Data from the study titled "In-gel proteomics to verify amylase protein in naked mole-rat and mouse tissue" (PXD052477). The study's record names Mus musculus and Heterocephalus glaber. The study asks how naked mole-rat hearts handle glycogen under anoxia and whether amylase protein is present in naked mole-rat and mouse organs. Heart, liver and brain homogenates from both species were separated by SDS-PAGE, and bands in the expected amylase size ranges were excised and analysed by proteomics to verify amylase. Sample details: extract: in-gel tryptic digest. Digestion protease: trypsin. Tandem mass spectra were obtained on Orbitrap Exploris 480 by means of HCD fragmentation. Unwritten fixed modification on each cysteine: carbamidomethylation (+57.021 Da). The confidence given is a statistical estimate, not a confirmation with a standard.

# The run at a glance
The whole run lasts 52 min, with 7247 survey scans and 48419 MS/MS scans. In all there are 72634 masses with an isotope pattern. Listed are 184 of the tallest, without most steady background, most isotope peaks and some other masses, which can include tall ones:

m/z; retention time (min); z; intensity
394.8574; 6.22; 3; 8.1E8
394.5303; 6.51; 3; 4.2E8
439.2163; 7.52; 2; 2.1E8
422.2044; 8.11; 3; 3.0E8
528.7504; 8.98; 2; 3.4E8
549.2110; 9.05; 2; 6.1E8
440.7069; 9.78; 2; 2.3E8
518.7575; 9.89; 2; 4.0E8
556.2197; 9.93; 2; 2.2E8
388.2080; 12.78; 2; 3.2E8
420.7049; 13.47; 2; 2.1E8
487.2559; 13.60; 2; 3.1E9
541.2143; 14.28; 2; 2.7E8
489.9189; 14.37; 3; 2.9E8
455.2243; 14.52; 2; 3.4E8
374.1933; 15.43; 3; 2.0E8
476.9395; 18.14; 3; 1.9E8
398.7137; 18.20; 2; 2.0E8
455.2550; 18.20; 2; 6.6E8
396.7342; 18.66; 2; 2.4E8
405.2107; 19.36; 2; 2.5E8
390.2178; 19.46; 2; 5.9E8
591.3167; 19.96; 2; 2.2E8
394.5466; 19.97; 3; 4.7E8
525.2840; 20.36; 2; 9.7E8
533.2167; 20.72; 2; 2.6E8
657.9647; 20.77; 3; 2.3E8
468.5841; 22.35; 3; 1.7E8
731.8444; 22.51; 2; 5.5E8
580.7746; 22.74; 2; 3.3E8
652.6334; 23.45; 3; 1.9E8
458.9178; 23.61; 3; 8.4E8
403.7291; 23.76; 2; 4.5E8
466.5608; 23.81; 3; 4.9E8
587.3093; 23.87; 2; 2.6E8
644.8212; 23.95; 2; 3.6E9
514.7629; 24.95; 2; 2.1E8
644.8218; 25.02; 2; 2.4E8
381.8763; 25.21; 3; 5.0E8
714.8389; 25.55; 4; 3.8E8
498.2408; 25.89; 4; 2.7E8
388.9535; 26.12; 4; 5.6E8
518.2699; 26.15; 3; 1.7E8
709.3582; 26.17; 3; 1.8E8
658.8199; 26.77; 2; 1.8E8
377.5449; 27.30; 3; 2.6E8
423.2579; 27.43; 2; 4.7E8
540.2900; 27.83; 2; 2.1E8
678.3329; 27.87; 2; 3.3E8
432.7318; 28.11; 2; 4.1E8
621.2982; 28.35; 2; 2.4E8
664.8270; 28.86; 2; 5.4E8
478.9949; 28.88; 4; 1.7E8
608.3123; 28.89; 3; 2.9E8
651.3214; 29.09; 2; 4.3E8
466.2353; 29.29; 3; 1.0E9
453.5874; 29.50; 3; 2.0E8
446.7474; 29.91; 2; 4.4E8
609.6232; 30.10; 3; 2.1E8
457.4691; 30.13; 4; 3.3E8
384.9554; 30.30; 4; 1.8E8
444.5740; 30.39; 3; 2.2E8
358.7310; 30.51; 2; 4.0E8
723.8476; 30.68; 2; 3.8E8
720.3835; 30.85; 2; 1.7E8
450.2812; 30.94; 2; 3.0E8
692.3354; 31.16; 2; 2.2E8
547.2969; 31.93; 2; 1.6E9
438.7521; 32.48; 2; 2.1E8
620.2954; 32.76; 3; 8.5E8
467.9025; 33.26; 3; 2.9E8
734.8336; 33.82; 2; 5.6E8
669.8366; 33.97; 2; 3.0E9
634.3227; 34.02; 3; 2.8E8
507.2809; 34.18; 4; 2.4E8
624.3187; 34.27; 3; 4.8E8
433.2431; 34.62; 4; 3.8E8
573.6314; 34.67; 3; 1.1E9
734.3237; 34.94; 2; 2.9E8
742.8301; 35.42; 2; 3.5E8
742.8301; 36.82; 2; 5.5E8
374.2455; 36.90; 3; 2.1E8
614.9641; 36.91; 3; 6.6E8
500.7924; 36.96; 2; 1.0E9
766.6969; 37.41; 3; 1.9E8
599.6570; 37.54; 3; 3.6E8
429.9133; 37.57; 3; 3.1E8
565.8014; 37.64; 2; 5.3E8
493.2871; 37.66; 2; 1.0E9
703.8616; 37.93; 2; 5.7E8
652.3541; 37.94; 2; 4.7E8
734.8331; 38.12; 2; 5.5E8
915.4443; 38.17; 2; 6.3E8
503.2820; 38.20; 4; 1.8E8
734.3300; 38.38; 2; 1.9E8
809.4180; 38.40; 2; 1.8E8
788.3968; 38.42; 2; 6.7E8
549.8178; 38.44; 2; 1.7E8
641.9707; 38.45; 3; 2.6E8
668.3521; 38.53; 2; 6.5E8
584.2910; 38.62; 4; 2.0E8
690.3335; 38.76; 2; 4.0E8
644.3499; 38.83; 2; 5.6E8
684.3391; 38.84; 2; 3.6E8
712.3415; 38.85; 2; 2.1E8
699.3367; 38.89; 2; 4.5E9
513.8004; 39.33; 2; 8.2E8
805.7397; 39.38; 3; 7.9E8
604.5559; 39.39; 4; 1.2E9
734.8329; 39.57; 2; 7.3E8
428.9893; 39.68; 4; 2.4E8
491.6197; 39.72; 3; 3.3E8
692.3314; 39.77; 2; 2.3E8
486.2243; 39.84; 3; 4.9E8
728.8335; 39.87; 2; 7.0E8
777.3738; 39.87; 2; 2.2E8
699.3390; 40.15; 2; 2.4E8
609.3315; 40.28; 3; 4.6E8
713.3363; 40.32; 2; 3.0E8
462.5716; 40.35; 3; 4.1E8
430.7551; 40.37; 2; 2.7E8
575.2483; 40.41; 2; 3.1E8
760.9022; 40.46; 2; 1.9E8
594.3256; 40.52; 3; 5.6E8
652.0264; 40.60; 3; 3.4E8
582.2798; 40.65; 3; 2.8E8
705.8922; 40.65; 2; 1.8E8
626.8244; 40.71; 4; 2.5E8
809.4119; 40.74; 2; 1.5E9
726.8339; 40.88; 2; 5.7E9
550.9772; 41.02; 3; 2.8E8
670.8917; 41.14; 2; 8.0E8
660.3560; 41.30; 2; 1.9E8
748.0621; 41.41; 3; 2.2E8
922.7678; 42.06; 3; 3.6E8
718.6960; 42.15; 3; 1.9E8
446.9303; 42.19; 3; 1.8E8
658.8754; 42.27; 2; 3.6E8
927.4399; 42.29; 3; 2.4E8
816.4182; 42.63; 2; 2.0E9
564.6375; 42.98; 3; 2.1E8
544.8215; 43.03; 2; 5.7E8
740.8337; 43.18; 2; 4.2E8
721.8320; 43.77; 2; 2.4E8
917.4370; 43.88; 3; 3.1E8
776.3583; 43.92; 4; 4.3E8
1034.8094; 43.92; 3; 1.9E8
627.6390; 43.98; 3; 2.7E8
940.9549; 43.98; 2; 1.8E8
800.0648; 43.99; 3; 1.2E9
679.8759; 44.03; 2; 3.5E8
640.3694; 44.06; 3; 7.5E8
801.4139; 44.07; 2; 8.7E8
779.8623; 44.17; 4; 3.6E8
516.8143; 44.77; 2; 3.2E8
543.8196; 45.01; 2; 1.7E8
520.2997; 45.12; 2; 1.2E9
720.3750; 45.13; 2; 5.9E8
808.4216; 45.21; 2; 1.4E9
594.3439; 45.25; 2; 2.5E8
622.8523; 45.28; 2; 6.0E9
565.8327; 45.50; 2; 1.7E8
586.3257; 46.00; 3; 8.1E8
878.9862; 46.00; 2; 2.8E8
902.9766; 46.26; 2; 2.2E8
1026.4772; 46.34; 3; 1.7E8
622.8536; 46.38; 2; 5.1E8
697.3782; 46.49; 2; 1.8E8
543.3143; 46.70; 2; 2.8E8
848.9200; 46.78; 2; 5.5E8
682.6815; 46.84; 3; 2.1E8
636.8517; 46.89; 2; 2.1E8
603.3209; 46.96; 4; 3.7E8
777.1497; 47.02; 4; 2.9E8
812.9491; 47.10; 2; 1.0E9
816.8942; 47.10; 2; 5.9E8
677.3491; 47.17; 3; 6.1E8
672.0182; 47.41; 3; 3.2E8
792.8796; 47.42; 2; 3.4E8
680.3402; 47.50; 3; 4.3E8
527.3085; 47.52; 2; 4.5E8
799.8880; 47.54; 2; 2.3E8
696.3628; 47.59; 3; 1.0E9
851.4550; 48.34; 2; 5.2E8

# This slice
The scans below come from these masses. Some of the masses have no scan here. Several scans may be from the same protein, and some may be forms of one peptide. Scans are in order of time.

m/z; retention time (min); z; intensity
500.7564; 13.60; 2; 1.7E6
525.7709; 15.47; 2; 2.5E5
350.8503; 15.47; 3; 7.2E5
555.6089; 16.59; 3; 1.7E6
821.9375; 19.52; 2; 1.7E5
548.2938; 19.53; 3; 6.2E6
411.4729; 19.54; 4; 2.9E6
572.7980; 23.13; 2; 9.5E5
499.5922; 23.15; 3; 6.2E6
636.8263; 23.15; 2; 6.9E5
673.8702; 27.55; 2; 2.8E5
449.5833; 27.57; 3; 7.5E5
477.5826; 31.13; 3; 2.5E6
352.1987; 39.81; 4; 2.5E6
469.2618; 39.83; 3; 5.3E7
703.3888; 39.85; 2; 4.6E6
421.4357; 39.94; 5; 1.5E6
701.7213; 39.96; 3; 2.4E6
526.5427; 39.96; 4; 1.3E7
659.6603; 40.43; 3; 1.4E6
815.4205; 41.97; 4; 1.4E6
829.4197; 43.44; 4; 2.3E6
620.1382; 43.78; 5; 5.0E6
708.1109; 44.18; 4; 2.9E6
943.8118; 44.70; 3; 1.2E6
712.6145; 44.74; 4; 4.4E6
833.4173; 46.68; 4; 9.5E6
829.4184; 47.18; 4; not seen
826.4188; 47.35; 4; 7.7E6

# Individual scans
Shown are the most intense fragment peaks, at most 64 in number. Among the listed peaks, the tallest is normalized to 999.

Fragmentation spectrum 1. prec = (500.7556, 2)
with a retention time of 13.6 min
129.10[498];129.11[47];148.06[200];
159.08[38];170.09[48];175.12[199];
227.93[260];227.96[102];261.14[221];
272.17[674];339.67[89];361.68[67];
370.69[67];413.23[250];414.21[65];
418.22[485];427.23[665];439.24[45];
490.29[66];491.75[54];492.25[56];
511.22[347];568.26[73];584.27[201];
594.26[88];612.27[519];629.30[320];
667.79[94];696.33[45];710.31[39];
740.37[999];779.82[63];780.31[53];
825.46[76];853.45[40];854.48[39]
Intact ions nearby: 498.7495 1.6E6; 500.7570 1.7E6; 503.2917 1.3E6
Peak identities:
Imm-R	129.11
y1	148.06
y2	261.14
b6-H2O++	361.68
b6++	370.69
b7-H2O++	418.22
b7++	427.23
y4	490.29
parent-H2O++	491.75
parent-NH3++	492.25
b4	511.22
b5-H2O	594.26
b5	612.27
b6	740.37
a7	825.46
b7	853.45
Best hit: [-17.0265]-QQRDTKLE 0.85
From: Glucose-6-phosphate isomerase (Gpi, P06745, Mus musculus)

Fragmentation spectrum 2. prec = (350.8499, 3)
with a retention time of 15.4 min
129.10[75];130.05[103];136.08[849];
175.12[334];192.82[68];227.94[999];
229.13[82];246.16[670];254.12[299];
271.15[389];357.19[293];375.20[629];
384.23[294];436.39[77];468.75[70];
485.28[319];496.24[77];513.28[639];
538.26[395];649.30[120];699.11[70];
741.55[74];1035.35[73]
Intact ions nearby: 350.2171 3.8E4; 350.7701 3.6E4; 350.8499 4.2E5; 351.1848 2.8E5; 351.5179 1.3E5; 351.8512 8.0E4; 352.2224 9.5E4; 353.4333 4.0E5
Peak identities:
Imm-Y	136.08
y1	175.12
y2-NH3	229.13
y2	246.16
b2-NH3	254.12
b2	271.15
y3-H2O	357.19
y3	375.20
b3	384.23
y7++	468.75
a4	485.28
b4	513.28
y4	538.26
y5-H2O	649.30
Best hit: NRLEYEAR 0.99
From: Ethanolamine-phosphate cytidylyltransferase (Pcyt2, Q922E4, Mus musculus)

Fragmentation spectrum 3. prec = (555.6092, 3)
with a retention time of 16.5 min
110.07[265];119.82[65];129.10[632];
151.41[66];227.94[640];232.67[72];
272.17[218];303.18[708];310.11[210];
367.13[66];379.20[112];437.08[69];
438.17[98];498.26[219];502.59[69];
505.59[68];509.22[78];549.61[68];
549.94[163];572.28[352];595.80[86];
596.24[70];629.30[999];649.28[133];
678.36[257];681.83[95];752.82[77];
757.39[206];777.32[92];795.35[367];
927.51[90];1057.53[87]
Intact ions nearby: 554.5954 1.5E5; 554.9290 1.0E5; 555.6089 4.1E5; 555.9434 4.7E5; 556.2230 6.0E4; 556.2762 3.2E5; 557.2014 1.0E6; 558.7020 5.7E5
Peak identities:
Imm-H	110.07
y2	303.18
b3	310.11
b4	367.13
y7++	379.20
b5	438.17
y16+++	498.26
b6	509.22
parent-H2O+++	549.61
parent-NH3+++	549.94
y5	572.28
b14++	595.80
b7	596.24
y6	629.30
b8-H2O	649.28
y15++	678.36
b16++	681.83
y7	757.39
b10-H2O	777.32
b10	795.35
y9	927.51
Best hit: N[+0.9840]GHGAASAAGLKGPGDQR 0.98
From: Ethanolamine-phosphate cytidylyltransferase (Pcyt2, Q922E4, Mus musculus)

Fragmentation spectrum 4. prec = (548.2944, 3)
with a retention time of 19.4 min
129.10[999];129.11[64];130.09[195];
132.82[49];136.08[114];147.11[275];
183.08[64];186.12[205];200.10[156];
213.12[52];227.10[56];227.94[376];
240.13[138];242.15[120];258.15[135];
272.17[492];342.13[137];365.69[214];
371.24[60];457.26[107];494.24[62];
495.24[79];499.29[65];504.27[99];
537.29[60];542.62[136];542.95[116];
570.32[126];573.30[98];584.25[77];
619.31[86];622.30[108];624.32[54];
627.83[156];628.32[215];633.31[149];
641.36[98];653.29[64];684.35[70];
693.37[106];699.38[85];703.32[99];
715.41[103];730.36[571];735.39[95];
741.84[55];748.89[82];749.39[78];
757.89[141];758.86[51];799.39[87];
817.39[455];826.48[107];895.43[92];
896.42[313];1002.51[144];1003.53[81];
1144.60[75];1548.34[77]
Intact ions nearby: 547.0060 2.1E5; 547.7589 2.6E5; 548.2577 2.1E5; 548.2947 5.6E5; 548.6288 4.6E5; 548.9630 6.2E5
Peak identities:
y1-H2O	129.10
y1-NH3	130.09
y1	147.11
internal-GK	186.12
internal-QA	200.10
internal-PE	227.10
b2-H2O	240.13
internal-LQ	242.15
b2	258.15
internal-PED	342.13
y6++	365.69
b3	371.24
b9++	457.26
b4	499.29
y4	504.27
y10++	537.29
parent-NH3+++	542.62
b5	570.32
b12-NH3++	619.31
b12++	627.83
y12-NH3++	628.32
y5	633.31
b6	641.36
b13++	684.35
y13++	693.37
y6	730.36
b14++	748.89
y14-NH3++	749.39
y14++	757.89
y7-H2O	799.39
y7	817.39
b8	826.48
y9	1002.51
y11	1144.60
Best hit: KELQAAGKSPEDLEK 0.99
From: Glucose-6-phosphate isomerase (Gpi, P06745, Mus musculus)

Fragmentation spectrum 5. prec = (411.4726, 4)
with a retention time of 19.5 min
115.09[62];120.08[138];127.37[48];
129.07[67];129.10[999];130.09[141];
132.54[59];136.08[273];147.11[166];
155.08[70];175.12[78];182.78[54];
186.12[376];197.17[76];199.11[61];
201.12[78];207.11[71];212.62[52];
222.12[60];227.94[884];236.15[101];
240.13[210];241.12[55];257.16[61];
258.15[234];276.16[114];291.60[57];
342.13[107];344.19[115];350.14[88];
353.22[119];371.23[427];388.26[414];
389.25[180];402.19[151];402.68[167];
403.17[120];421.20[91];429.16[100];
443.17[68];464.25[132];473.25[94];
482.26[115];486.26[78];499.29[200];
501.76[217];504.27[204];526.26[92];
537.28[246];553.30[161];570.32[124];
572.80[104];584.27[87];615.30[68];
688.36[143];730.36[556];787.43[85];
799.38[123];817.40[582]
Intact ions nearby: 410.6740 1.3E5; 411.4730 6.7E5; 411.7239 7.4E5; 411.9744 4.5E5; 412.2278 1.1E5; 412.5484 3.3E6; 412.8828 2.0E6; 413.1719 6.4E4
Same neutral mass as scan 4, in a different charge state and at about the same time. Recurring here: that scan's b3, b4, b5, y1, y4, y6, y7 and y10++.
Peak identities:
internal-AG	129.07
y1-H2O	129.10
y1-NH3	130.09
y1	147.11
internal-GK	186.12
b2-H2O	240.13
b2-NH3	241.12
internal-AGK	257.16
b2	258.15
y2	276.16
internal-PED	342.13
internal-AGKS	344.19
b3-H2O	353.22
b3	371.23
internal-SPED	429.16
y8-H2O++	464.25
y8++	473.25
b4-NH3	482.26
y4-H2O	486.26
b4	499.29
y9++	501.76
y4	504.27
y10++	537.28
b5-NH3	553.30
b5	570.32
y11++	572.80
y5-H2O	615.30
y6	730.36
y7-H2O	799.38
y7	817.40
Best hit: KELQAAGKSPEDLEK 0.99
From: Glucose-6-phosphate isomerase (Gpi, P06745, Mus musculus)

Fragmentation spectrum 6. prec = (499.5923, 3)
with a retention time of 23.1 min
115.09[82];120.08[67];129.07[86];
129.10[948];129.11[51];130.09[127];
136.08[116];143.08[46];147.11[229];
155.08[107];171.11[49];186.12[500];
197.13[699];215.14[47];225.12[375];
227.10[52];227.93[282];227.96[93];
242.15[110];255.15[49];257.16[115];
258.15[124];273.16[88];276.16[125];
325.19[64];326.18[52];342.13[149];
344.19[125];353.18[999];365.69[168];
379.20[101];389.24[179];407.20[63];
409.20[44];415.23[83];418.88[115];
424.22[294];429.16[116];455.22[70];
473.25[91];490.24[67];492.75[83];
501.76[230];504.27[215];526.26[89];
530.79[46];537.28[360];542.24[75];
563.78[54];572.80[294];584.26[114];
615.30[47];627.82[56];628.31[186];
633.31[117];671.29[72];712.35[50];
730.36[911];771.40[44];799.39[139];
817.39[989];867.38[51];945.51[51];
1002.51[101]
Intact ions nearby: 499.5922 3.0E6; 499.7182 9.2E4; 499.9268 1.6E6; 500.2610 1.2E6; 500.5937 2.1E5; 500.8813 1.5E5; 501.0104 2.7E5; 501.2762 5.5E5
Compared with scan 5, the neutral mass is about 146.11 Da lighter. The peaks in common include that scan's y2, y4, y6, y7, y8++, y9++, y10++ and y11++. Shifted by that mass: scan 5's b3 to 225.12 (b2 here), b4 to 353.18 (b3 here), b5 to 424.22 (b4 here).
Peak identities:
internal-AA-CO	115.09
internal-AG	129.07
y1-H2O	129.10
y1-NH3	130.09
internal-AA	143.08
y1	147.11
internal-GK	186.12
a2	197.13
b2	225.12
internal-PE	227.10
internal-LQ	242.15
internal-GKS-H2O	255.15
internal-AGK	257.16
y2-H2O	258.15
internal-GKS	273.16
y2	276.16
a3	325.19
internal-PED	342.13
internal-AGKS	344.19
b3	353.18
y6++	365.69
y3	389.24
b4-NH3	407.20
y7++	409.20
b4	424.22
internal-SPED	429.16
internal-PEDL	455.22
y8++	473.25
y9-H2O++	492.75
y9++	501.76
y4	504.27
y10++	537.28
y11++	572.80
internal-PEDLE	584.26
y5-H2O	615.30
y12-H2O++	627.82
y12-NH3++	628.31
y5	633.31
y6-H2O	712.35
y6	730.36
y7-H2O	799.39
y7	817.39
y9	1002.51
Best hit: E[-18.0106]LQAAGKSPEDLEK 0.65
From: Glucose-6-phosphate isomerase (Gpi, P06745, Mus musculus), if the peptide is right

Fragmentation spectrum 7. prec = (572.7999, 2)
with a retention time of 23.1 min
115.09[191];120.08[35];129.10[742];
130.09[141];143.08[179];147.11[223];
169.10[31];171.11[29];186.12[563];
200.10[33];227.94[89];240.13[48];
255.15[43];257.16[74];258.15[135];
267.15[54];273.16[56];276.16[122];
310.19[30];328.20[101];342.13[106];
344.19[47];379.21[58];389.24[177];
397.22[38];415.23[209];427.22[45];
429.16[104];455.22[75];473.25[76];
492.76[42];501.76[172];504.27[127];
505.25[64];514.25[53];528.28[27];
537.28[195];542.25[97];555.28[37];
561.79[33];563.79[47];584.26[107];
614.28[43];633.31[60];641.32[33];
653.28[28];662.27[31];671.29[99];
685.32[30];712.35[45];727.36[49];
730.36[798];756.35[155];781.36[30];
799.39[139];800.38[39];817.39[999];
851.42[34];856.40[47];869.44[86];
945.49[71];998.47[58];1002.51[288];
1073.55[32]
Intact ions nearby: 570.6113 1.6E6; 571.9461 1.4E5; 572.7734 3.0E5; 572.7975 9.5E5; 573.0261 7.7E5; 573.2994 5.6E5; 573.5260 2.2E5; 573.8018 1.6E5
Compared with scan 5, the neutral mass is about 498.28 Da lighter. Recurring here: scan 5's y1, y2, y4, y6, y7, y8++, y9++ and y10++.
Peak identities:
a2	115.09
y1-H2O	129.10
y1-NH3	130.09
b2	143.08
y1	147.11
internal-GK	186.12
b3	200.10
internal-GKS-H2O	255.15
internal-AGK	257.16
y2-H2O	258.15
internal-GKS	273.16
y2	276.16
b4-H2O	310.19
b4	328.20
internal-PED	342.13
internal-AGKS	344.19
y3	389.24
b5-H2O	397.22
b5	415.23
internal-SPED	429.16
internal-PEDL	455.22
y8++	473.25
y9-H2O++	492.76
y9++	501.76
y4	504.27
y10-H2O++	528.28
y10++	537.28
parent-H2O++	563.79
internal-PEDLE	584.26
y5	633.31
b7	641.32
y6-H2O	712.35
y6	730.36
b8	756.35
y7-H2O	799.39
y7	817.39
b9-H2O	851.42
b9	869.44
y8	945.49
b10	998.47
y9	1002.51
y10	1073.55
Best hit: AAGKSPEDLEK 0.90
From: Glucose-6-phosphate isomerase (Gpi, P06745, Mus musculus)

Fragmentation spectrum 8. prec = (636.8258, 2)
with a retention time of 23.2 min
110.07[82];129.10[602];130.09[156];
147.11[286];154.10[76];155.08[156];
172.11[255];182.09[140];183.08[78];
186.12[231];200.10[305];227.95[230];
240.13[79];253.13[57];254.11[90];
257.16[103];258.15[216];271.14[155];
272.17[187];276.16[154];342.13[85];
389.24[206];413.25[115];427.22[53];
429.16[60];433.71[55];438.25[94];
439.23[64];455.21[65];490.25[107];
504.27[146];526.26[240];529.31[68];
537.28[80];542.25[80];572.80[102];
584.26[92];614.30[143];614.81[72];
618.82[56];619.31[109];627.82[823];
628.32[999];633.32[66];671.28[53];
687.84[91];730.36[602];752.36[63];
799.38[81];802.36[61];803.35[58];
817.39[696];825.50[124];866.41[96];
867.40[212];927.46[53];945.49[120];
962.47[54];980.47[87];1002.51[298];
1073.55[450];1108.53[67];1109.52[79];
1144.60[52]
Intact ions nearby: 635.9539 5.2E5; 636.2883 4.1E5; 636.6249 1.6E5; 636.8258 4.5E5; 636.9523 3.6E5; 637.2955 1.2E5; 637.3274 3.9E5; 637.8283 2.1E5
Relative to scan 7, this peptide measures about 128.05 Da heavier. The two peak together, so the shorter may have broken off the longer in the ion source. The peaks in common include scan 7's y4, y5, y6, y7, y8, y9, y10 and y10++. Shifted by that mass: that scan's b2 to 271.14 (b3 here).
Peak identities:
y1-H2O	129.10
y1-NH3	130.09
y1	147.11
a2	172.11
b2-H2O	182.09
b2-NH3	183.08
internal-GK	186.12
b2	200.10
b3-H2O	253.13
b3-NH3	254.11
internal-AGK	257.16
y2-H2O	258.15
b3	271.14
y2	276.16
internal-PED	342.13
y3	389.24
internal-SPED	429.16
b9-H2O++	433.71
b5-H2O	438.25
b5-NH3	439.23
b10-H2O++	490.25
y4	504.27
b6-NH3	526.26
y10++	537.28
y11++	572.80
internal-PEDLE	584.26
parent-H2O++	627.82
parent-NH3++	628.32
y5	633.32
y6	730.36
b8-NH3	752.36
y7-H2O	799.38
y7	817.39
b9-H2O	866.41
y8	945.49
b10-NH3	980.47
y9	1002.51
y10	1073.55
b11-H2O	1108.53
b11-NH3	1109.52
y11	1144.60
Best hit: QAAGKSPEDLEK 0.99
From: Glucose-6-phosphate isomerase (Gpi, P06745, Mus musculus)

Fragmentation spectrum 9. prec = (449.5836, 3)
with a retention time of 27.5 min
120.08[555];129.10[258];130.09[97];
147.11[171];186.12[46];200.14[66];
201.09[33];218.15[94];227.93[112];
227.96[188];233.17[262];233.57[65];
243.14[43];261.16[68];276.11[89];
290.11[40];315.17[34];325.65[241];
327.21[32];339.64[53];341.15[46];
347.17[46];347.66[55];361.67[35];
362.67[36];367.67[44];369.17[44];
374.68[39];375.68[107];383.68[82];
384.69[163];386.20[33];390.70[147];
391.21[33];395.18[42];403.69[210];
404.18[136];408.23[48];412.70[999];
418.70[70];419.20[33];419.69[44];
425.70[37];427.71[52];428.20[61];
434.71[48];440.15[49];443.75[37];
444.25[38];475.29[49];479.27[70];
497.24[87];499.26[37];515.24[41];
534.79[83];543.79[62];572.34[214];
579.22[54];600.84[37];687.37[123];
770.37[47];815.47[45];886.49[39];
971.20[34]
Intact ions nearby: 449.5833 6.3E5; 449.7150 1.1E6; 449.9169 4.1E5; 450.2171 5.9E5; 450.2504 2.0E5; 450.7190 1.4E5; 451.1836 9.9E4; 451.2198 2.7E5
Peak identities:
Imm-F	120.08
y1-H2O	129.10
y1-NH3	130.09
y1	147.11
y2-H2O	200.14
y2	218.15
a2	233.17
b2	261.16
internal-AAKD	386.20
y8++	408.23
y9++	443.75
y9++ isotope	444.25
y5	475.29
y10++	479.27
y11-H2O++	534.79
y11++	543.79
y6	572.34
y7	687.37
y8	815.47
y9	886.49
Best hit: FLEAAKDPSAVAK 0.99
From: Glucose-6-phosphate isomerase (Gpi, P06745, Mus musculus)

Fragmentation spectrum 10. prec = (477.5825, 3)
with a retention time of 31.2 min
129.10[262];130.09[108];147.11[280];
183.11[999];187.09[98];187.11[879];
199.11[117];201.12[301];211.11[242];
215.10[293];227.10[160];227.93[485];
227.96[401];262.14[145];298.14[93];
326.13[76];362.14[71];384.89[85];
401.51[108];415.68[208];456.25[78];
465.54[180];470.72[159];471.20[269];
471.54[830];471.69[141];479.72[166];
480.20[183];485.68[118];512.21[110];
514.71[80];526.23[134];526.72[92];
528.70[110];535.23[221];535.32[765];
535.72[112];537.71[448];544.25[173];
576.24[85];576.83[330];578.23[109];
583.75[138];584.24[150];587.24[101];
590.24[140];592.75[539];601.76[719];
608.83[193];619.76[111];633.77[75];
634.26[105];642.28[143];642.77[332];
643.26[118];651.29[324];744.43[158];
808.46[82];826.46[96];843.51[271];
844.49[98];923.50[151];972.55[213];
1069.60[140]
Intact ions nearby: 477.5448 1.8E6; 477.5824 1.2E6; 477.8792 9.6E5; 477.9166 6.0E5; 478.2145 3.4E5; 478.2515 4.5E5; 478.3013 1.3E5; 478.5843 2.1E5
Peak identities:
y1-H2O	129.10
y1-NH3	130.09
y1	147.11
a2	187.11
b2	215.10
y2	262.14
b3-CH4SO	298.14
b3	362.14
parent-CH4SO+++	456.25
b8-NH3++	470.72
y10++	608.83
y6	744.43
y7	843.51
y8	972.55
y9	1069.60
Best hit: DVM[+15.9949]PEVNRVLDK 0.99
From: Glucose-6-phosphate isomerase (Gpi, P06745, Mus musculus)

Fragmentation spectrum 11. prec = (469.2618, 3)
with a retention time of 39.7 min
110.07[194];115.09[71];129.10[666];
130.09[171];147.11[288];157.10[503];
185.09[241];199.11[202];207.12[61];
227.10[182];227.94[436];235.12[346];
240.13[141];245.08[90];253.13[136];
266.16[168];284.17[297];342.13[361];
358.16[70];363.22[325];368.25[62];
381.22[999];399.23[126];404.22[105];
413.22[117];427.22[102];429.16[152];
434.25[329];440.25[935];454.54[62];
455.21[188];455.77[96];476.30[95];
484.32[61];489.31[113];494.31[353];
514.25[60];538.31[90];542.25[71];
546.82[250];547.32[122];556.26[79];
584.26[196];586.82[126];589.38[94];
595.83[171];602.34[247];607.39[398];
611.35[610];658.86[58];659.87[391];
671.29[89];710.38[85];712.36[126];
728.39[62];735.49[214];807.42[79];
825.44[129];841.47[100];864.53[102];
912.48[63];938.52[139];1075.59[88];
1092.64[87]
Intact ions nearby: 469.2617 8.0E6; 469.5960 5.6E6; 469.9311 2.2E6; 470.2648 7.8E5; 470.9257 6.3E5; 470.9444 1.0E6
Peak identities:
Imm-H	110.07
y1-H2O	129.10
y1-NH3	130.09
y1	147.11
a2	157.10
b2	185.09
internal-PE-CO	199.11
internal-PH-CO	207.12
internal-PE	227.10
internal-PH	235.12
internal-ED	245.08
y2-H2O	266.16
y2	284.17
internal-PED	342.13
internal-EDL	358.16
y3-H2O	363.22
y6++	368.25
y3	381.22
b4	429.16
y11+++	440.25
internal-PEDL	455.21
y4-H2O	476.30
internal-LEKL	484.32
y8++	489.31
y4	494.31
a5	514.25
y9-NH3++	538.31
b5	542.25
y9++	546.82
internal-PEDLE	584.26
y10-H2O++	602.34
y5	607.39
y10++	611.35
y11++	659.87
b6	671.29
y6	735.49
y7	864.53
y9	1092.64
Best hit: SPEDLEKLLPHK 0.99
From: Glucose-6-phosphate isomerase (Gpi, P06745, Mus musculus)

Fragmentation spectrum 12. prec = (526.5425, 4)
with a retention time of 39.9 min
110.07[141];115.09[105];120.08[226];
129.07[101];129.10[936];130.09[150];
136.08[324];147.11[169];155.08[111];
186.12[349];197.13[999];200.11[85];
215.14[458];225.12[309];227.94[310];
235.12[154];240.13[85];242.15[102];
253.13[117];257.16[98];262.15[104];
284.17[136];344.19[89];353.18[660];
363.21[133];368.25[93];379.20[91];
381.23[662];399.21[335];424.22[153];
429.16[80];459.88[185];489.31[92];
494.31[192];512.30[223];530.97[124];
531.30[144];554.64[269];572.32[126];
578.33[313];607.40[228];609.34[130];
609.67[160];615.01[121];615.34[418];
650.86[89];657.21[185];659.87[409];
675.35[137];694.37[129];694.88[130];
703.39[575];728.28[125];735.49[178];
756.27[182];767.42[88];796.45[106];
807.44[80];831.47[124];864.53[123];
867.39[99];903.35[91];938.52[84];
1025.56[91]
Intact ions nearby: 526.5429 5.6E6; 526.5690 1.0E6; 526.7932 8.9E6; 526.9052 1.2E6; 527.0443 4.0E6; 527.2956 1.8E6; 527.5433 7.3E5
Against scan 11, this peptide measures about 697.38 Da heavier. Recurring here: scan 11's y3, y4, y5, y6, y6++, y7, y8++ and y11++.
Peak identities:
Imm-H	110.07
internal-AG	129.07
y1-H2O	129.10
y1-NH3	130.09
y1	147.11
internal-GK	186.12
a2	215.14
b2-H2O	225.12
internal-PH	235.12
internal-LQ	242.15
internal-AGK	257.16
y2	284.17
internal-AGKS	344.19
b3-H2O	353.18
y3-H2O	363.21
y6++	368.25
y3	381.23
b4-H2O	424.22
internal-SPED	429.16
y8++	489.31
y4	494.31
y14+++	530.97
y14+++ isotope	531.30
y15+++	554.64
y16+++	578.33
y5	607.40
y11-H2O++	650.86
y11++	659.87
y12-NH3++	694.88
y12++	703.39
y6	735.49
y15++	831.47
y7	864.53
Best hit: ELQAAGKSPEDLEKLLPHK 0.99
From: Glucose-6-phosphate isomerase (Gpi, P06745, Mus musculus)

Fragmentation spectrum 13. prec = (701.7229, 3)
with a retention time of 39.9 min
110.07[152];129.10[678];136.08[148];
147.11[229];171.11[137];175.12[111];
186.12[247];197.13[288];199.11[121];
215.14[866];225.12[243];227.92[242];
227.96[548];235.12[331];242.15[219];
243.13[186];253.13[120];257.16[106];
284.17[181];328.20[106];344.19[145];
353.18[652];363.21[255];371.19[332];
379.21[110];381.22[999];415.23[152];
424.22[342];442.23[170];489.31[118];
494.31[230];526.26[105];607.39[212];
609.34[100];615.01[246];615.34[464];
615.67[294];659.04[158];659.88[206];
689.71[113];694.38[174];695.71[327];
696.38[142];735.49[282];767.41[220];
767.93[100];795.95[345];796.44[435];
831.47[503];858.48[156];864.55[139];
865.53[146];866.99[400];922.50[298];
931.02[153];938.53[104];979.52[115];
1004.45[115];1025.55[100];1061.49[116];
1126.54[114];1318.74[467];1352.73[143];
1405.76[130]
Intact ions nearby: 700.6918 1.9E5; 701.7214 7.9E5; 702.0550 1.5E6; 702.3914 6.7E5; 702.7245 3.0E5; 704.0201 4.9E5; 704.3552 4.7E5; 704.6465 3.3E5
The same neutral mass as scan 12, at another charge and at about the same time. The peaks in common include scan 12's y3, y4, y5, y6, y7, y8++, y11++ and y15++.
Peak identities:
Imm-H	110.07
y1-H2O	129.10
y1	147.11
internal-GK	186.12
a2	215.14
b2-H2O	225.12
internal-PH	235.12
internal-LQ	242.15
b2	243.13
internal-AGK	257.16
y2	284.17
internal-AAGK	328.20
internal-AGKS	344.19
b3-H2O	353.18
y3-H2O	363.21
b3	371.19
y3	381.22
b4-H2O	424.22
b4	442.23
y8++	489.31
y4	494.31
y5	607.39
y11++	659.88
y12-H2O++	694.38
parent-H2O+++	695.71
y6	735.49
b8-H2O	767.41
y14++	795.95
y15++	831.47
y16-NH3++	858.48
y7	864.55
y16++	866.99
y17-NH3++	922.50
y17++	931.02
b11	1126.54
y11	1318.74
y12	1405.76
Best hit: ELQAAGKSPEDLEKLLPHK 0.99
From: Glucose-6-phosphate isomerase (Gpi, P06745, Mus musculus)

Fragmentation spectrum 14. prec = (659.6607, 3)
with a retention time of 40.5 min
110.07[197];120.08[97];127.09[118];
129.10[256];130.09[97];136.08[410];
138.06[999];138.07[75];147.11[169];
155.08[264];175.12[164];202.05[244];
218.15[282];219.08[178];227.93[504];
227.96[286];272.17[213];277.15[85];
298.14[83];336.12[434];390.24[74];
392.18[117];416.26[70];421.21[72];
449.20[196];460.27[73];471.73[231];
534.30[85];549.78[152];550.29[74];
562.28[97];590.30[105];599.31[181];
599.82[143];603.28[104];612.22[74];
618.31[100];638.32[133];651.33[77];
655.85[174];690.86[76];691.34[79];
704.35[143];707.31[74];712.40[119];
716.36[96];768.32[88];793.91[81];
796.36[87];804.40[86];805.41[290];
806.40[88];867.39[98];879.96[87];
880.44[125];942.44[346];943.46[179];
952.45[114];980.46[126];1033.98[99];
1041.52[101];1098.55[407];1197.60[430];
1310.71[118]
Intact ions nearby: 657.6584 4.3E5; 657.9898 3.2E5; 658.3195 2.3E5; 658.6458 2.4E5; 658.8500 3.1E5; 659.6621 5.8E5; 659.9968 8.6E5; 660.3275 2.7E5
Peak identities:
Imm-H	110.07
y1-H2O	129.10
y1-NH3	130.09
Imm-Y	136.08
y1	147.11
b2-CH4SO	155.08
y2	218.15
b2	219.08
internal-GDY	336.12
internal-YLI	390.24
internal-DYL	392.18
internal-GDYL	449.20
y4	460.27
y8++	471.73
y10++	549.78
y11-H2O++	590.30
y11++	599.31
b6-CH4SO	603.28
y12++	655.85
y6	704.35
y13++	712.40
b7-CH4SO	716.36
y14++	793.91
y7	805.41
y16++	879.96
y8	942.44
y9	1041.52
y10	1098.55
y11	1197.60
y12	1310.71
Best hit: AM[+15.9949]GDYLIVGVHTDEEIAK 0.99
From: Ethanolamine-phosphate cytidylyltransferase (Pcyt2, Q922E4, Mus musculus)

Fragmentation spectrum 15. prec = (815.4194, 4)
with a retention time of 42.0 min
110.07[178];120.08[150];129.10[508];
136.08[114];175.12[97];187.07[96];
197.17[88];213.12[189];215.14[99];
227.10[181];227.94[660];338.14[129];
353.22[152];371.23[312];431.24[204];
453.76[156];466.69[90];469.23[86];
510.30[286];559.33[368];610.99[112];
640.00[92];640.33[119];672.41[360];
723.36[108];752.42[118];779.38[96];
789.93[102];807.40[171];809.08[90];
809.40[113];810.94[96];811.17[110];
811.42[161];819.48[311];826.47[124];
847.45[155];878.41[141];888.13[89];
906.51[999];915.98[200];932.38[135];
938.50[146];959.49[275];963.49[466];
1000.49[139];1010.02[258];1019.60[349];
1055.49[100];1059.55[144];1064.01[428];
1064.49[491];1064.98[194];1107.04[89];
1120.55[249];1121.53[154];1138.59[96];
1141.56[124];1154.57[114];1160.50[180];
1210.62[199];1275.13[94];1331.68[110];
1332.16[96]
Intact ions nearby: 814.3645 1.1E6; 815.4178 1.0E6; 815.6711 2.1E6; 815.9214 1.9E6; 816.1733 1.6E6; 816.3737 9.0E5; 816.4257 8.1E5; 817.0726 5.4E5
Peak identities:
Imm-H	110.07
Imm-F	120.08
y1	175.12
internal-EG	187.07
internal-EP	227.10
b3-H2O	353.22
b3	371.23
y3	431.24
y7++	453.76
internal-IEPE	469.23
y8++	510.30
y4	559.33
y16+++	610.99
y17+++	640.00
y17+++ isotope	640.33
y5	672.41
y14++	789.93
y23+++	807.40
parent-NH3++++	811.17
parent-NH3++++ isotope	811.42
y6	819.48
y15++	847.45
y25+++	888.13
y7	906.51
y16++	915.98
y17++	959.49
y27+++	963.49
y18++	1010.02
y8	1019.60
b21-NH3++	1055.49
y19++	1059.55
b21++	1064.01
b22++	1120.55
y21++	1138.59
b11	1141.56
y23++	1210.62
y24++	1275.13
y25++	1331.68
Best hit: KIEPELEGSSAVTSHDSSTNGLISFIKQQR 0.99
From: Glucose-6-phosphate isomerase (Gpi, P06745, Mus musculus)

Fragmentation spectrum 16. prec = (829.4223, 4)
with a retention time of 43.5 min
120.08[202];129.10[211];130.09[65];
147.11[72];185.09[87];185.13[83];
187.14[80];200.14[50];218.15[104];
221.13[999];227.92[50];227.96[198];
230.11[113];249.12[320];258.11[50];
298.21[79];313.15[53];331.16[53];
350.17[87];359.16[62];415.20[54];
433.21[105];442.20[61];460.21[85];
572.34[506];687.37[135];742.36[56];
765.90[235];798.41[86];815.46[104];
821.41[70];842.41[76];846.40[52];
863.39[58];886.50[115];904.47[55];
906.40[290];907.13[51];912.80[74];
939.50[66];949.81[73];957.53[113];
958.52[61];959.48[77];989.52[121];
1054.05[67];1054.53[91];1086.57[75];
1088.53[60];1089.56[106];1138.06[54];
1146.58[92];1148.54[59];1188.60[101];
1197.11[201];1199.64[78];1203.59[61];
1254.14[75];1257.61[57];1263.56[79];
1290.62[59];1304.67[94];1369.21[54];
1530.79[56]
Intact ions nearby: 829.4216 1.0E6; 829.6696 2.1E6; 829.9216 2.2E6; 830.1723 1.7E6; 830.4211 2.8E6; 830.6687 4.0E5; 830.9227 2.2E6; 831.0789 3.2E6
Peak identities:
Imm-F	120.08
y1-H2O	129.10
y1-NH3	130.09
y1	147.11
internal-PS	185.09
y2-H2O	200.14
y2	218.15
a2	221.13
internal-TQ	230.11
b2	249.12
internal-QE	258.11
internal-TTQ-H2O	313.15
internal-TTQ	331.16
b3	350.17
internal-TQE	359.16
b4-H2O	433.21
internal-TTQE	460.21
y6	572.34
y7	687.37
y14-H2O++	765.90
y22+++	798.41
y8	815.46
y9	886.50
y25+++	912.80
y10	957.53
y18++	989.52
y19++	1054.05
y11	1086.57
y20++	1089.56
y21-NH3++	1138.06
y21++	1146.58
y22-NH3++	1188.60
y22++	1197.11
y14-H2O	1530.79
Best hit: TFTTQETITNAETAKEW[+15.9949]FLEAAKDPSAVAK 0.35
From: Glucose-6-phosphate isomerase (Gpi, P06745, Mus musculus), if the peptide is right

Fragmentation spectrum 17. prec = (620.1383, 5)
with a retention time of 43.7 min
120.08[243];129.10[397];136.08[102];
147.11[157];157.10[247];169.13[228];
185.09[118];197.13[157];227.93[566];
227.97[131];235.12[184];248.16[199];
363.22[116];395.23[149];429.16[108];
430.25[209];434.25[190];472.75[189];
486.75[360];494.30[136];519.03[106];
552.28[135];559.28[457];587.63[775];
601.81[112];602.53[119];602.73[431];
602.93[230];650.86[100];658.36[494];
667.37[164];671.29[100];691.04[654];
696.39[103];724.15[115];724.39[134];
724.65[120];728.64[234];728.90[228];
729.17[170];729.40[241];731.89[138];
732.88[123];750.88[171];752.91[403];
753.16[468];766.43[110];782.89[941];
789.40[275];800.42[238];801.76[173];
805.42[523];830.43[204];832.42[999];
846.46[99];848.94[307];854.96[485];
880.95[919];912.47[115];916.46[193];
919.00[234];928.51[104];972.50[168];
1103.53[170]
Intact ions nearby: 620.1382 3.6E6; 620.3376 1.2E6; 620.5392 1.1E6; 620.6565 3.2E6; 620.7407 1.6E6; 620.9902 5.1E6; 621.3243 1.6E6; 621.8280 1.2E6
Peak identities:
Imm-F	120.08
y1-H2O	129.10
y1	147.11
a2	157.10
b2	185.09
y2	248.16
internal-PHK	363.22
y3	395.23
b4	429.16
y4	494.30
y26^5	602.53
y26^5 isotope	602.73
y26^5 2nd isotope	602.93
y12-H2O++	658.36
y12++	667.37
b6	671.29
y18+++	691.04
y13++	731.89
y20+++	766.43
y14++	805.42
b22+++	830.43
y15++	854.96
b8	912.47
y16++	919.00
Best hit: SPEDLEKLLPHKVFEGNRPTNSIVFTK selected as M+1 0.99
From: Glucose-6-phosphate isomerase (Gpi, P06745, Mus musculus)

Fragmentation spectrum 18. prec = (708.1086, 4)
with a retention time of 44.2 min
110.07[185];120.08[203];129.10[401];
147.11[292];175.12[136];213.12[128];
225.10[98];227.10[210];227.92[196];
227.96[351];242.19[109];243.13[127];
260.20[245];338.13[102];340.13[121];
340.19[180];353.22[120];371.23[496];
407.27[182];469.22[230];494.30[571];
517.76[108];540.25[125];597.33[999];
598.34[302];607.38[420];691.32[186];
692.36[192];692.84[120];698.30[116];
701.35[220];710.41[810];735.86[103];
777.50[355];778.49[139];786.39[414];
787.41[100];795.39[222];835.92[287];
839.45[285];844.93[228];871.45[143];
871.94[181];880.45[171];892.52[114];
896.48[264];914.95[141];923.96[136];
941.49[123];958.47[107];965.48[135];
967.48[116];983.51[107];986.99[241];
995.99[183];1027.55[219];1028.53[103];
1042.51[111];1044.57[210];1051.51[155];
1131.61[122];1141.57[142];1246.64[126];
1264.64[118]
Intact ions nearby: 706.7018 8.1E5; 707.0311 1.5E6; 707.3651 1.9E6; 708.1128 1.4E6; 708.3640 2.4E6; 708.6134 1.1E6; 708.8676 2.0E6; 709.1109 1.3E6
Compared with scan 15, this peptide measures about 429.24 Da lighter. The peaks in common include scan 15's b3 and b11. Shifted by that mass, divided by the ion's charge: that scan's y16++ to 701.35 (y13++ here), y18++ to 795.39 (y15++ here), y19++ to 844.93 (y16++ here), y21++ to 923.96 (y18++ here), y23++ to 995.99 (y20++ here).
Peak identities:
Imm-H	110.07
Imm-F	120.08
y1-H2O	129.10
y1	147.11
internal-SH	225.10
internal-EP	227.10
b2	242.19
internal-IE	243.13
y2	260.20
internal-SHD	340.13
internal-IEP	340.19
b3-H2O	353.22
b3	371.23
y3	407.27
y4	494.30
b5	597.33
y5	607.38
y13-H2O++	692.36
y13-NH3++	692.84
y13++	701.35
b6	710.41
y14-H2O++	735.86
y15-H2O++	786.39
y15++	795.39
y16-H2O++	835.92
b7	839.45
y16++	844.93
y17-H2O++	871.45
y17-NH3++	871.94
y17++	880.45
b8	896.48
y18-H2O++	914.95
y18++	923.96
y19-H2O++	958.47
b9-H2O	965.48
y19++	967.48
b9	983.51
y20-H2O++	986.99
y20++	995.99
y10-H2O	1044.57
y21-H2O++	1051.51
y11-H2O	1131.61
b11	1141.57
y12-H2O	1246.64
y12	1264.64
Best hit: KIEPELEGSSAVTSHDSSTN[-17.0265]GLISFIK 0.70
From: Glucose-6-phosphate isomerase (Gpi, P06745, Mus musculus), if the peptide is right

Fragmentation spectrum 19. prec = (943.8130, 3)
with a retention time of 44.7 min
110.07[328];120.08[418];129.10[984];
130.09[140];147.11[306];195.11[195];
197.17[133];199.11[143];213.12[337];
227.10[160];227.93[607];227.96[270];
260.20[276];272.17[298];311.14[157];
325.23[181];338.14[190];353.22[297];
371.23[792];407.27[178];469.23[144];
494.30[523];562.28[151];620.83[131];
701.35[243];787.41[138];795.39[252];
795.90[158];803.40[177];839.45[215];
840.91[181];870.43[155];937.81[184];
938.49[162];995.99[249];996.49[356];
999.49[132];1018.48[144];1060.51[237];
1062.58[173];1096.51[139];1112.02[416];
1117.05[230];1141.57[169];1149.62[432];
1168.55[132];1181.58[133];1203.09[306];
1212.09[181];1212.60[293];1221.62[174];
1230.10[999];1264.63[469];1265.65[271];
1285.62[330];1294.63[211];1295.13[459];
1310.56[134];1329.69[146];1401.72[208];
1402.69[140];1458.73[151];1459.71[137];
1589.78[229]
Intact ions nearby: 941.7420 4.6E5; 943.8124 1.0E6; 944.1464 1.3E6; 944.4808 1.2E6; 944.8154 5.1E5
Against scan 15, the neutral mass is about 429.23 Da lighter. Recurring here: that scan's b3 and b11. Moved by the same mass, divided by the ion's charge: scan 15's y16++ to 701.35 (y13++ here), y18++ to 795.39 (y15++ here), y23++ to 995.99 (y20++ here), y24++ to 1060.51 (y21++ here), y25++ to 1117.05 (y22++ here).
Peak identities:
Imm-H	110.07
Imm-F	120.08
y1-H2O	129.10
y1-NH3	130.09
y1	147.11
internal-EP-CO	199.11
internal-EP	227.10
y2	260.20
b3-H2O	353.22
b3	371.23
y3	407.27
internal-IEPE	469.23
y4	494.30
b11-H2O++	562.28
b12++	620.83
y13++	701.35
y15++	795.39
b7	839.45
b16++	840.91
parent-H2O+++	937.81
y20++	995.99
y20++ isotope	996.49
y21++	1060.51
y10	1062.58
b22++	1112.02
y22++	1117.05
b11	1141.57
y11	1149.62
y23++	1181.58
b24-H2O++	1203.09
b24++	1212.09
b24++ isotope	1212.60
y24++	1230.10
y12	1264.63
b25++	1285.62
y25++	1294.63
y25++ isotope	1295.13
y13	1401.72
y15	1589.78
Best hit: KIEPELEGSSAVTSHDSSTN[-17.0265]GLISFIK 0.70
From: Glucose-6-phosphate isomerase (Gpi, P06745, Mus musculus), if the peptide is right

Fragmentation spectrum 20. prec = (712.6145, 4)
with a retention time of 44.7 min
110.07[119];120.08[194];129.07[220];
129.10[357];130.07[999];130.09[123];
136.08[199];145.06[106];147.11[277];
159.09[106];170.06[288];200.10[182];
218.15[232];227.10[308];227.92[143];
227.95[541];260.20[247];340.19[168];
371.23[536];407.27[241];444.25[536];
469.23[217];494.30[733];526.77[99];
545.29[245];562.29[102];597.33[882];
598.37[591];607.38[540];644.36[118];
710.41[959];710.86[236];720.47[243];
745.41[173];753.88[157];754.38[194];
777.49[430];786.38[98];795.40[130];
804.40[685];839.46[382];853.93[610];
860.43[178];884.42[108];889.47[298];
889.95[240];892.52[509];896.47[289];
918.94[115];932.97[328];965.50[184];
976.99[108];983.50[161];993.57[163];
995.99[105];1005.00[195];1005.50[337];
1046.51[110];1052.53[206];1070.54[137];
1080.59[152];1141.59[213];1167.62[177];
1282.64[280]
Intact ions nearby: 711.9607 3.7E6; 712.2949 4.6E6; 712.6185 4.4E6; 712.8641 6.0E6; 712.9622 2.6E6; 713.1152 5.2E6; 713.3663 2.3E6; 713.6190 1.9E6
Relative to scan 15, the neutral mass is about 411.22 Da lighter. Shared peaks include scan 15's b3. Shifted by that mass, divided by the ion's charge: scan 15's y17++ to 753.88 (y14++ here), y18++ to 804.40 (y15++ here), y19++ to 853.93 (y16++ here), y21++ to 932.97 (y18++ here), y23++ to 1005.00 (y20++ here).
Peak identities:
Imm-H	110.07
Imm-F	120.08
y1-H2O	129.10
y1-NH3	130.09
internal-GS	145.06
y1	147.11
internal-EP	227.10
y2	260.20
internal-IEP	340.19
b3	371.23
y3	407.27
y4	494.30
b10-H2O++	526.77
b11-H2O++	562.29
b5	597.33
y5	607.38
b6	710.41
y6	720.47
y14++	753.88
y14++ isotope	754.38
y7	777.49
y15-H2O++	795.40
y15++	804.40
b7	839.46
y16++	853.93
b17++	884.42
y17++	889.47
y8	892.52
b8	896.47
b18-H2O++	918.94
y18++	932.97
b9-H2O	965.50
b9	983.50
y9	993.57
y20-H2O++	995.99
y20++	1005.00
y20++ isotope	1005.50
b10-H2O	1052.53
b10	1070.54
y10	1080.59
b11	1141.59
y11	1167.62
y12	1282.64
Best hit: KIEPELEGSSAVTSHDSSTN[+0.9840]GLISFIK 0.99
From: Glucose-6-phosphate isomerase (Gpi, P06745, Mus musculus)

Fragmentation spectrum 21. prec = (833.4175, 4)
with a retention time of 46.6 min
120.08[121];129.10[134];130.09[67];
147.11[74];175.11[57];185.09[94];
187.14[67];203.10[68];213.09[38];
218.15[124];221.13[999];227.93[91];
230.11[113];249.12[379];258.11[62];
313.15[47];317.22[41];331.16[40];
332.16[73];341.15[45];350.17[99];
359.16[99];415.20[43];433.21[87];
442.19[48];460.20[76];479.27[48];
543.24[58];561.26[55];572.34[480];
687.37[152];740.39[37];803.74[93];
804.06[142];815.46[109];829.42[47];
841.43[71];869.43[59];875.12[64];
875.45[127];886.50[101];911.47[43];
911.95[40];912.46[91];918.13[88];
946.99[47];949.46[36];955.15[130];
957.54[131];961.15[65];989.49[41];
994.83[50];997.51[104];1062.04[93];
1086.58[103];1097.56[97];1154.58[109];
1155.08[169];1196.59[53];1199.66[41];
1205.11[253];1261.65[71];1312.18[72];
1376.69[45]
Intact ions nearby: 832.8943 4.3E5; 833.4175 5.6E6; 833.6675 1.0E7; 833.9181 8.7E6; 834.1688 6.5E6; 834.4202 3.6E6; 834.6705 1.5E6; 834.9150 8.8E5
Relative to scan 9, this peptide measures about 1983.91 Da heavier. Shared peaks include scan 9's y1, y2, y6, y7, y8, y9 and y10++.
Peak identities:
Imm-F	120.08
y1-H2O	129.10
y1-NH3	130.09
y1	147.11
internal-TT-CO	175.11
internal-PS	185.09
internal-TT	203.10
internal-DP	213.09
y2	218.15
a2	221.13
internal-TQ	230.11
b2	249.12
internal-QE	258.11
internal-TTQ-H2O	313.15
y3	317.22
internal-TTQ	331.16
b3-H2O	332.16
internal-TQE-H2O	341.15
b3	350.17
internal-TQE	359.16
b4-H2O	433.21
internal-TTQE	460.20
y10++	479.27
y6	572.34
y7	687.37
y22+++	803.74
y8	815.46
y23+++	841.43
y24+++	875.12
y24+++ isotope	875.45
y9	886.50
y16++	911.47
y25+++	918.13
y17++	946.99
y10	957.54
y18++	997.51
y19++	1062.04
y11	1086.58
y20++	1097.56
y21++	1154.58
y21++ isotope	1155.08
y22-NH3++	1196.59
y12	1199.66
y22++	1205.11
y23++	1261.65
y24++	1312.18
y25++	1376.69
Best hit: TFTTQETITNAETAKEW[+31.9898]FLEAAKDPSAVAK 0.85
From: Glucose-6-phosphate isomerase (Gpi, P06745, Mus musculus)

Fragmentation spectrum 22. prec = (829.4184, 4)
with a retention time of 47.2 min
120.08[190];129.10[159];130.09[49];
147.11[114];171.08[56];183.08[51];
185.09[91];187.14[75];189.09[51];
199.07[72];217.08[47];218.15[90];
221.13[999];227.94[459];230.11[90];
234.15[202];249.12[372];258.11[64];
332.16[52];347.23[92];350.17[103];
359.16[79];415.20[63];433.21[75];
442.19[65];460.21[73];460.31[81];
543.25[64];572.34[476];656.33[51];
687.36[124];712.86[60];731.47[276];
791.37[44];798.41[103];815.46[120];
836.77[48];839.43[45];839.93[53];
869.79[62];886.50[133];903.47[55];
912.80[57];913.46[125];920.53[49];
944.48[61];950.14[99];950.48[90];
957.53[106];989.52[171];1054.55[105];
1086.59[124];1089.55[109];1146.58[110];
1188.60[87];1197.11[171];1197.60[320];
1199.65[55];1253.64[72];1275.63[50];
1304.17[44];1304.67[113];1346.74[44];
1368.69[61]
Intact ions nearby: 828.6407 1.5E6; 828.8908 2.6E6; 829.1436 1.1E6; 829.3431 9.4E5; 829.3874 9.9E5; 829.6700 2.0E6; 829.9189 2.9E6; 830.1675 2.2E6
Compared with scan 21, this peptide measures about 16.00 Da lighter. Recurring here: scan 21's y2, y6, y7, y8, y9, y10, y11 and y12. Shifted by that mass, divided by the ion's charge: that scan's y16++ to 903.47, y18++ to 989.52, y20++ to 1089.55, y21++ to 1146.58, y22++ to 1197.11.
Peak identities:
Imm-F	120.08
y1-H2O	129.10
y1-NH3	130.09
y1	147.11
internal-PS	185.09
y2	218.15
a2	221.13
internal-TQ	230.11
b2	249.12
internal-QE	258.11
b3-H2O	332.16
b3	350.17
internal-TQE	359.16
b4-H2O	433.21
internal-TTQE	460.21
y6	572.34
y7	687.36
b7-H2O	791.37
y22+++	798.41
y8	815.46
y15++	839.43
y15++ isotope	839.93
y24+++	869.79
y9	886.50
y16++	903.47
y25+++	912.80
y10	957.53
y18++	989.52
y11	1086.59
y20++	1089.55
y21++	1146.58
y22-NH3++	1188.60
y22++	1197.11
y22++ isotope	1197.60
y12	1199.65
y23++	1253.64
y24++	1304.17
y24++ isotope	1304.67
y13	1346.74
y25++	1368.69
Best hit: TFTTQETITNAETAKEW[+15.9949]FLEAAKDPSAVAK 0.70
From: Glucose-6-phosphate isomerase (Gpi, P06745, Mus musculus), if the peptide is right

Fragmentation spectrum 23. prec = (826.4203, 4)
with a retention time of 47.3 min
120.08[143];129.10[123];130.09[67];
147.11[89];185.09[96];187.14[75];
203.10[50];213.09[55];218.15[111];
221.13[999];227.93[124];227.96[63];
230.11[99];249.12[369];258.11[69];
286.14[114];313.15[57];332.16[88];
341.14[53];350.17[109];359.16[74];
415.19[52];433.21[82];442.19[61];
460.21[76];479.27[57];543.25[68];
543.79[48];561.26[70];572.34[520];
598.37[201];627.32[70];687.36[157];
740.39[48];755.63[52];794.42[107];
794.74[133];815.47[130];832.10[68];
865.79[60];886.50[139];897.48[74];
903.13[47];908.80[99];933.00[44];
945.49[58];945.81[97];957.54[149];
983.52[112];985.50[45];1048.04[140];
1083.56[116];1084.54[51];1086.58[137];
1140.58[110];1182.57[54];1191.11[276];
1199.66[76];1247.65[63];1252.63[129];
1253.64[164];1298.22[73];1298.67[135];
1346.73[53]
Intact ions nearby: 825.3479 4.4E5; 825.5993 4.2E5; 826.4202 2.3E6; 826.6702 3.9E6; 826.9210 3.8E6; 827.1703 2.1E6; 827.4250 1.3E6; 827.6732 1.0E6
Against scan 21, the neutral mass is about 27.99 Da lighter. The peaks in common include scan 21's y6, y7, y8, y9, y10, y10++, y11 and y12. Shifted by that mass, divided by the ion's charge: that scan's y16++ to 897.48, y17++ to 933.00, y18++ to 983.52, y19++ to 1048.04, y20++ to 1083.56.
Peak identities:
Imm-F	120.08
y1-H2O	129.10
y1-NH3	130.09
y1	147.11
internal-PS	185.09
internal-TT	203.10
internal-DP	213.09
y2	218.15
a2	221.13
internal-TQ	230.11
b2	249.12
internal-QE	258.11
b3-H2O	332.16
internal-TQE-H2O	341.14
b3	350.17
internal-TQE	359.16
b4-H2O	433.21
internal-TTQE	460.21
y10++	479.27
y11++	543.79
b5-H2O	561.26
y6	572.34
y7	687.36
y22+++	794.42
y8	815.47
y23+++	832.10
y24+++	865.79
y9	886.50
y16++	897.48
y25+++	908.80
y17++	933.00
y10	957.54
y18++	983.52
y19++	1048.04
y20++	1083.56
y11	1086.58
y21++	1140.58
y22++	1191.11
y12	1199.66
y23++	1247.65
y13	1346.73
Best hit: TFTTQETITNAETAKEW[+3.9949]FLEAAKDPSAVAK 0.85
From: Glucose-6-phosphate isomerase (Gpi, P06745, Mus musculus)

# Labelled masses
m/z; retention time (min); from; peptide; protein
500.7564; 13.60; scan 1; [-17.0265]-QQRDTKLE; Gpi
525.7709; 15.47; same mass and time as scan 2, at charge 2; NRLEYEAR; Pcyt2
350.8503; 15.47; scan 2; NRLEYEAR; Pcyt2
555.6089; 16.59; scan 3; N[+0.9840]GHGAASAAGLKGPGDQR; Pcyt2
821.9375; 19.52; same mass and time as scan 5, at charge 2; KELQAAGKSPEDLEK; Gpi
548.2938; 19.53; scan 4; KELQAAGKSPEDLEK; Gpi
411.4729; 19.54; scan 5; KELQAAGKSPEDLEK; Gpi
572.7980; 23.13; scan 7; AAGKSPEDLEK; Gpi
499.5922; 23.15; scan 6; E[-18.0106]LQAAGKSPEDLEK (uncertain); Gpi, if the peptide is right
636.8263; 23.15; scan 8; QAAGKSPEDLEK; Gpi
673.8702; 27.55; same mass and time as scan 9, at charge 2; FLEAAKDPSAVAK; Gpi
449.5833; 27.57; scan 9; FLEAAKDPSAVAK; Gpi
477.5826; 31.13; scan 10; DVM[+15.9949]PEVNRVLDK; Gpi
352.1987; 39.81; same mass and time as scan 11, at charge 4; SPEDLEKLLPHK; Gpi
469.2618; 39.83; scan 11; SPEDLEKLLPHK; Gpi
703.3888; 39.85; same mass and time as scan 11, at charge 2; SPEDLEKLLPHK; Gpi
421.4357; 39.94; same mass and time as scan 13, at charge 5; ELQAAGKSPEDLEKLLPHK; Gpi
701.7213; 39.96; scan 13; ELQAAGKSPEDLEKLLPHK; Gpi
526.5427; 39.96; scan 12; ELQAAGKSPEDLEKLLPHK; Gpi
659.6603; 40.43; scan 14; AM[+15.9949]GDYLIVGVHTDEEIAK; Pcyt2
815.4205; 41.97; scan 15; KIEPELEGSSAVTSHDSSTNGLISFIKQQR; Gpi
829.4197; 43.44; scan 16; TFTTQETITNAETAKEW[+15.9949]FLEAAKDPSAVAK (only a guess); Gpi, if the peptide is right
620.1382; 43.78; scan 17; SPEDLEKLLPHKVFEGNRPTNSIVFTK selected as M+1; Gpi
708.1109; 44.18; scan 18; KIEPELEGSSAVTSHDSSTN[-17.0265]GLISFIK (uncertain); Gpi, if the peptide is right
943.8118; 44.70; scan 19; KIEPELEGSSAVTSHDSSTN[-17.0265]GLISFIK (uncertain); Gpi, if the peptide is right
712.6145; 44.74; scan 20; KIEPELEGSSAVTSHDSSTN[+0.9840]GLISFIK; Gpi
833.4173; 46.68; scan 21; TFTTQETITNAETAKEW[+31.9898]FLEAAKDPSAVAK; Gpi
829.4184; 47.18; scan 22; TFTTQETITNAETAKEW[+15.9949]FLEAAKDPSAVAK (uncertain); Gpi, if the peptide is right
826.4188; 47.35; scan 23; TFTTQETITNAETAKEW[+3.9949]FLEAAKDPSAVAK; Gpi

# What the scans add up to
- Scans 1, 4, 5, 7, 8, 9, 10, 11, 12, 13, 15, 17, 20, 21 and 23: 12 peptides of Glucose-6-phosphate isomerase (Gpi, P06745, Mus musculus). These scans cover residues 117-128, 212-241, 447-481 and 524-558 of its 558 residues. Scans 6, 16, 18, 19 and 22 may belong here too.
- Scans 2, 3 and 14: 3 peptides of Ethanolamine-phosphate cytidylyltransferase (Pcyt2, Q922E4, Mus musculus). These scans cover residues 4-21, 47-64 and 370-377 of its 404 residues.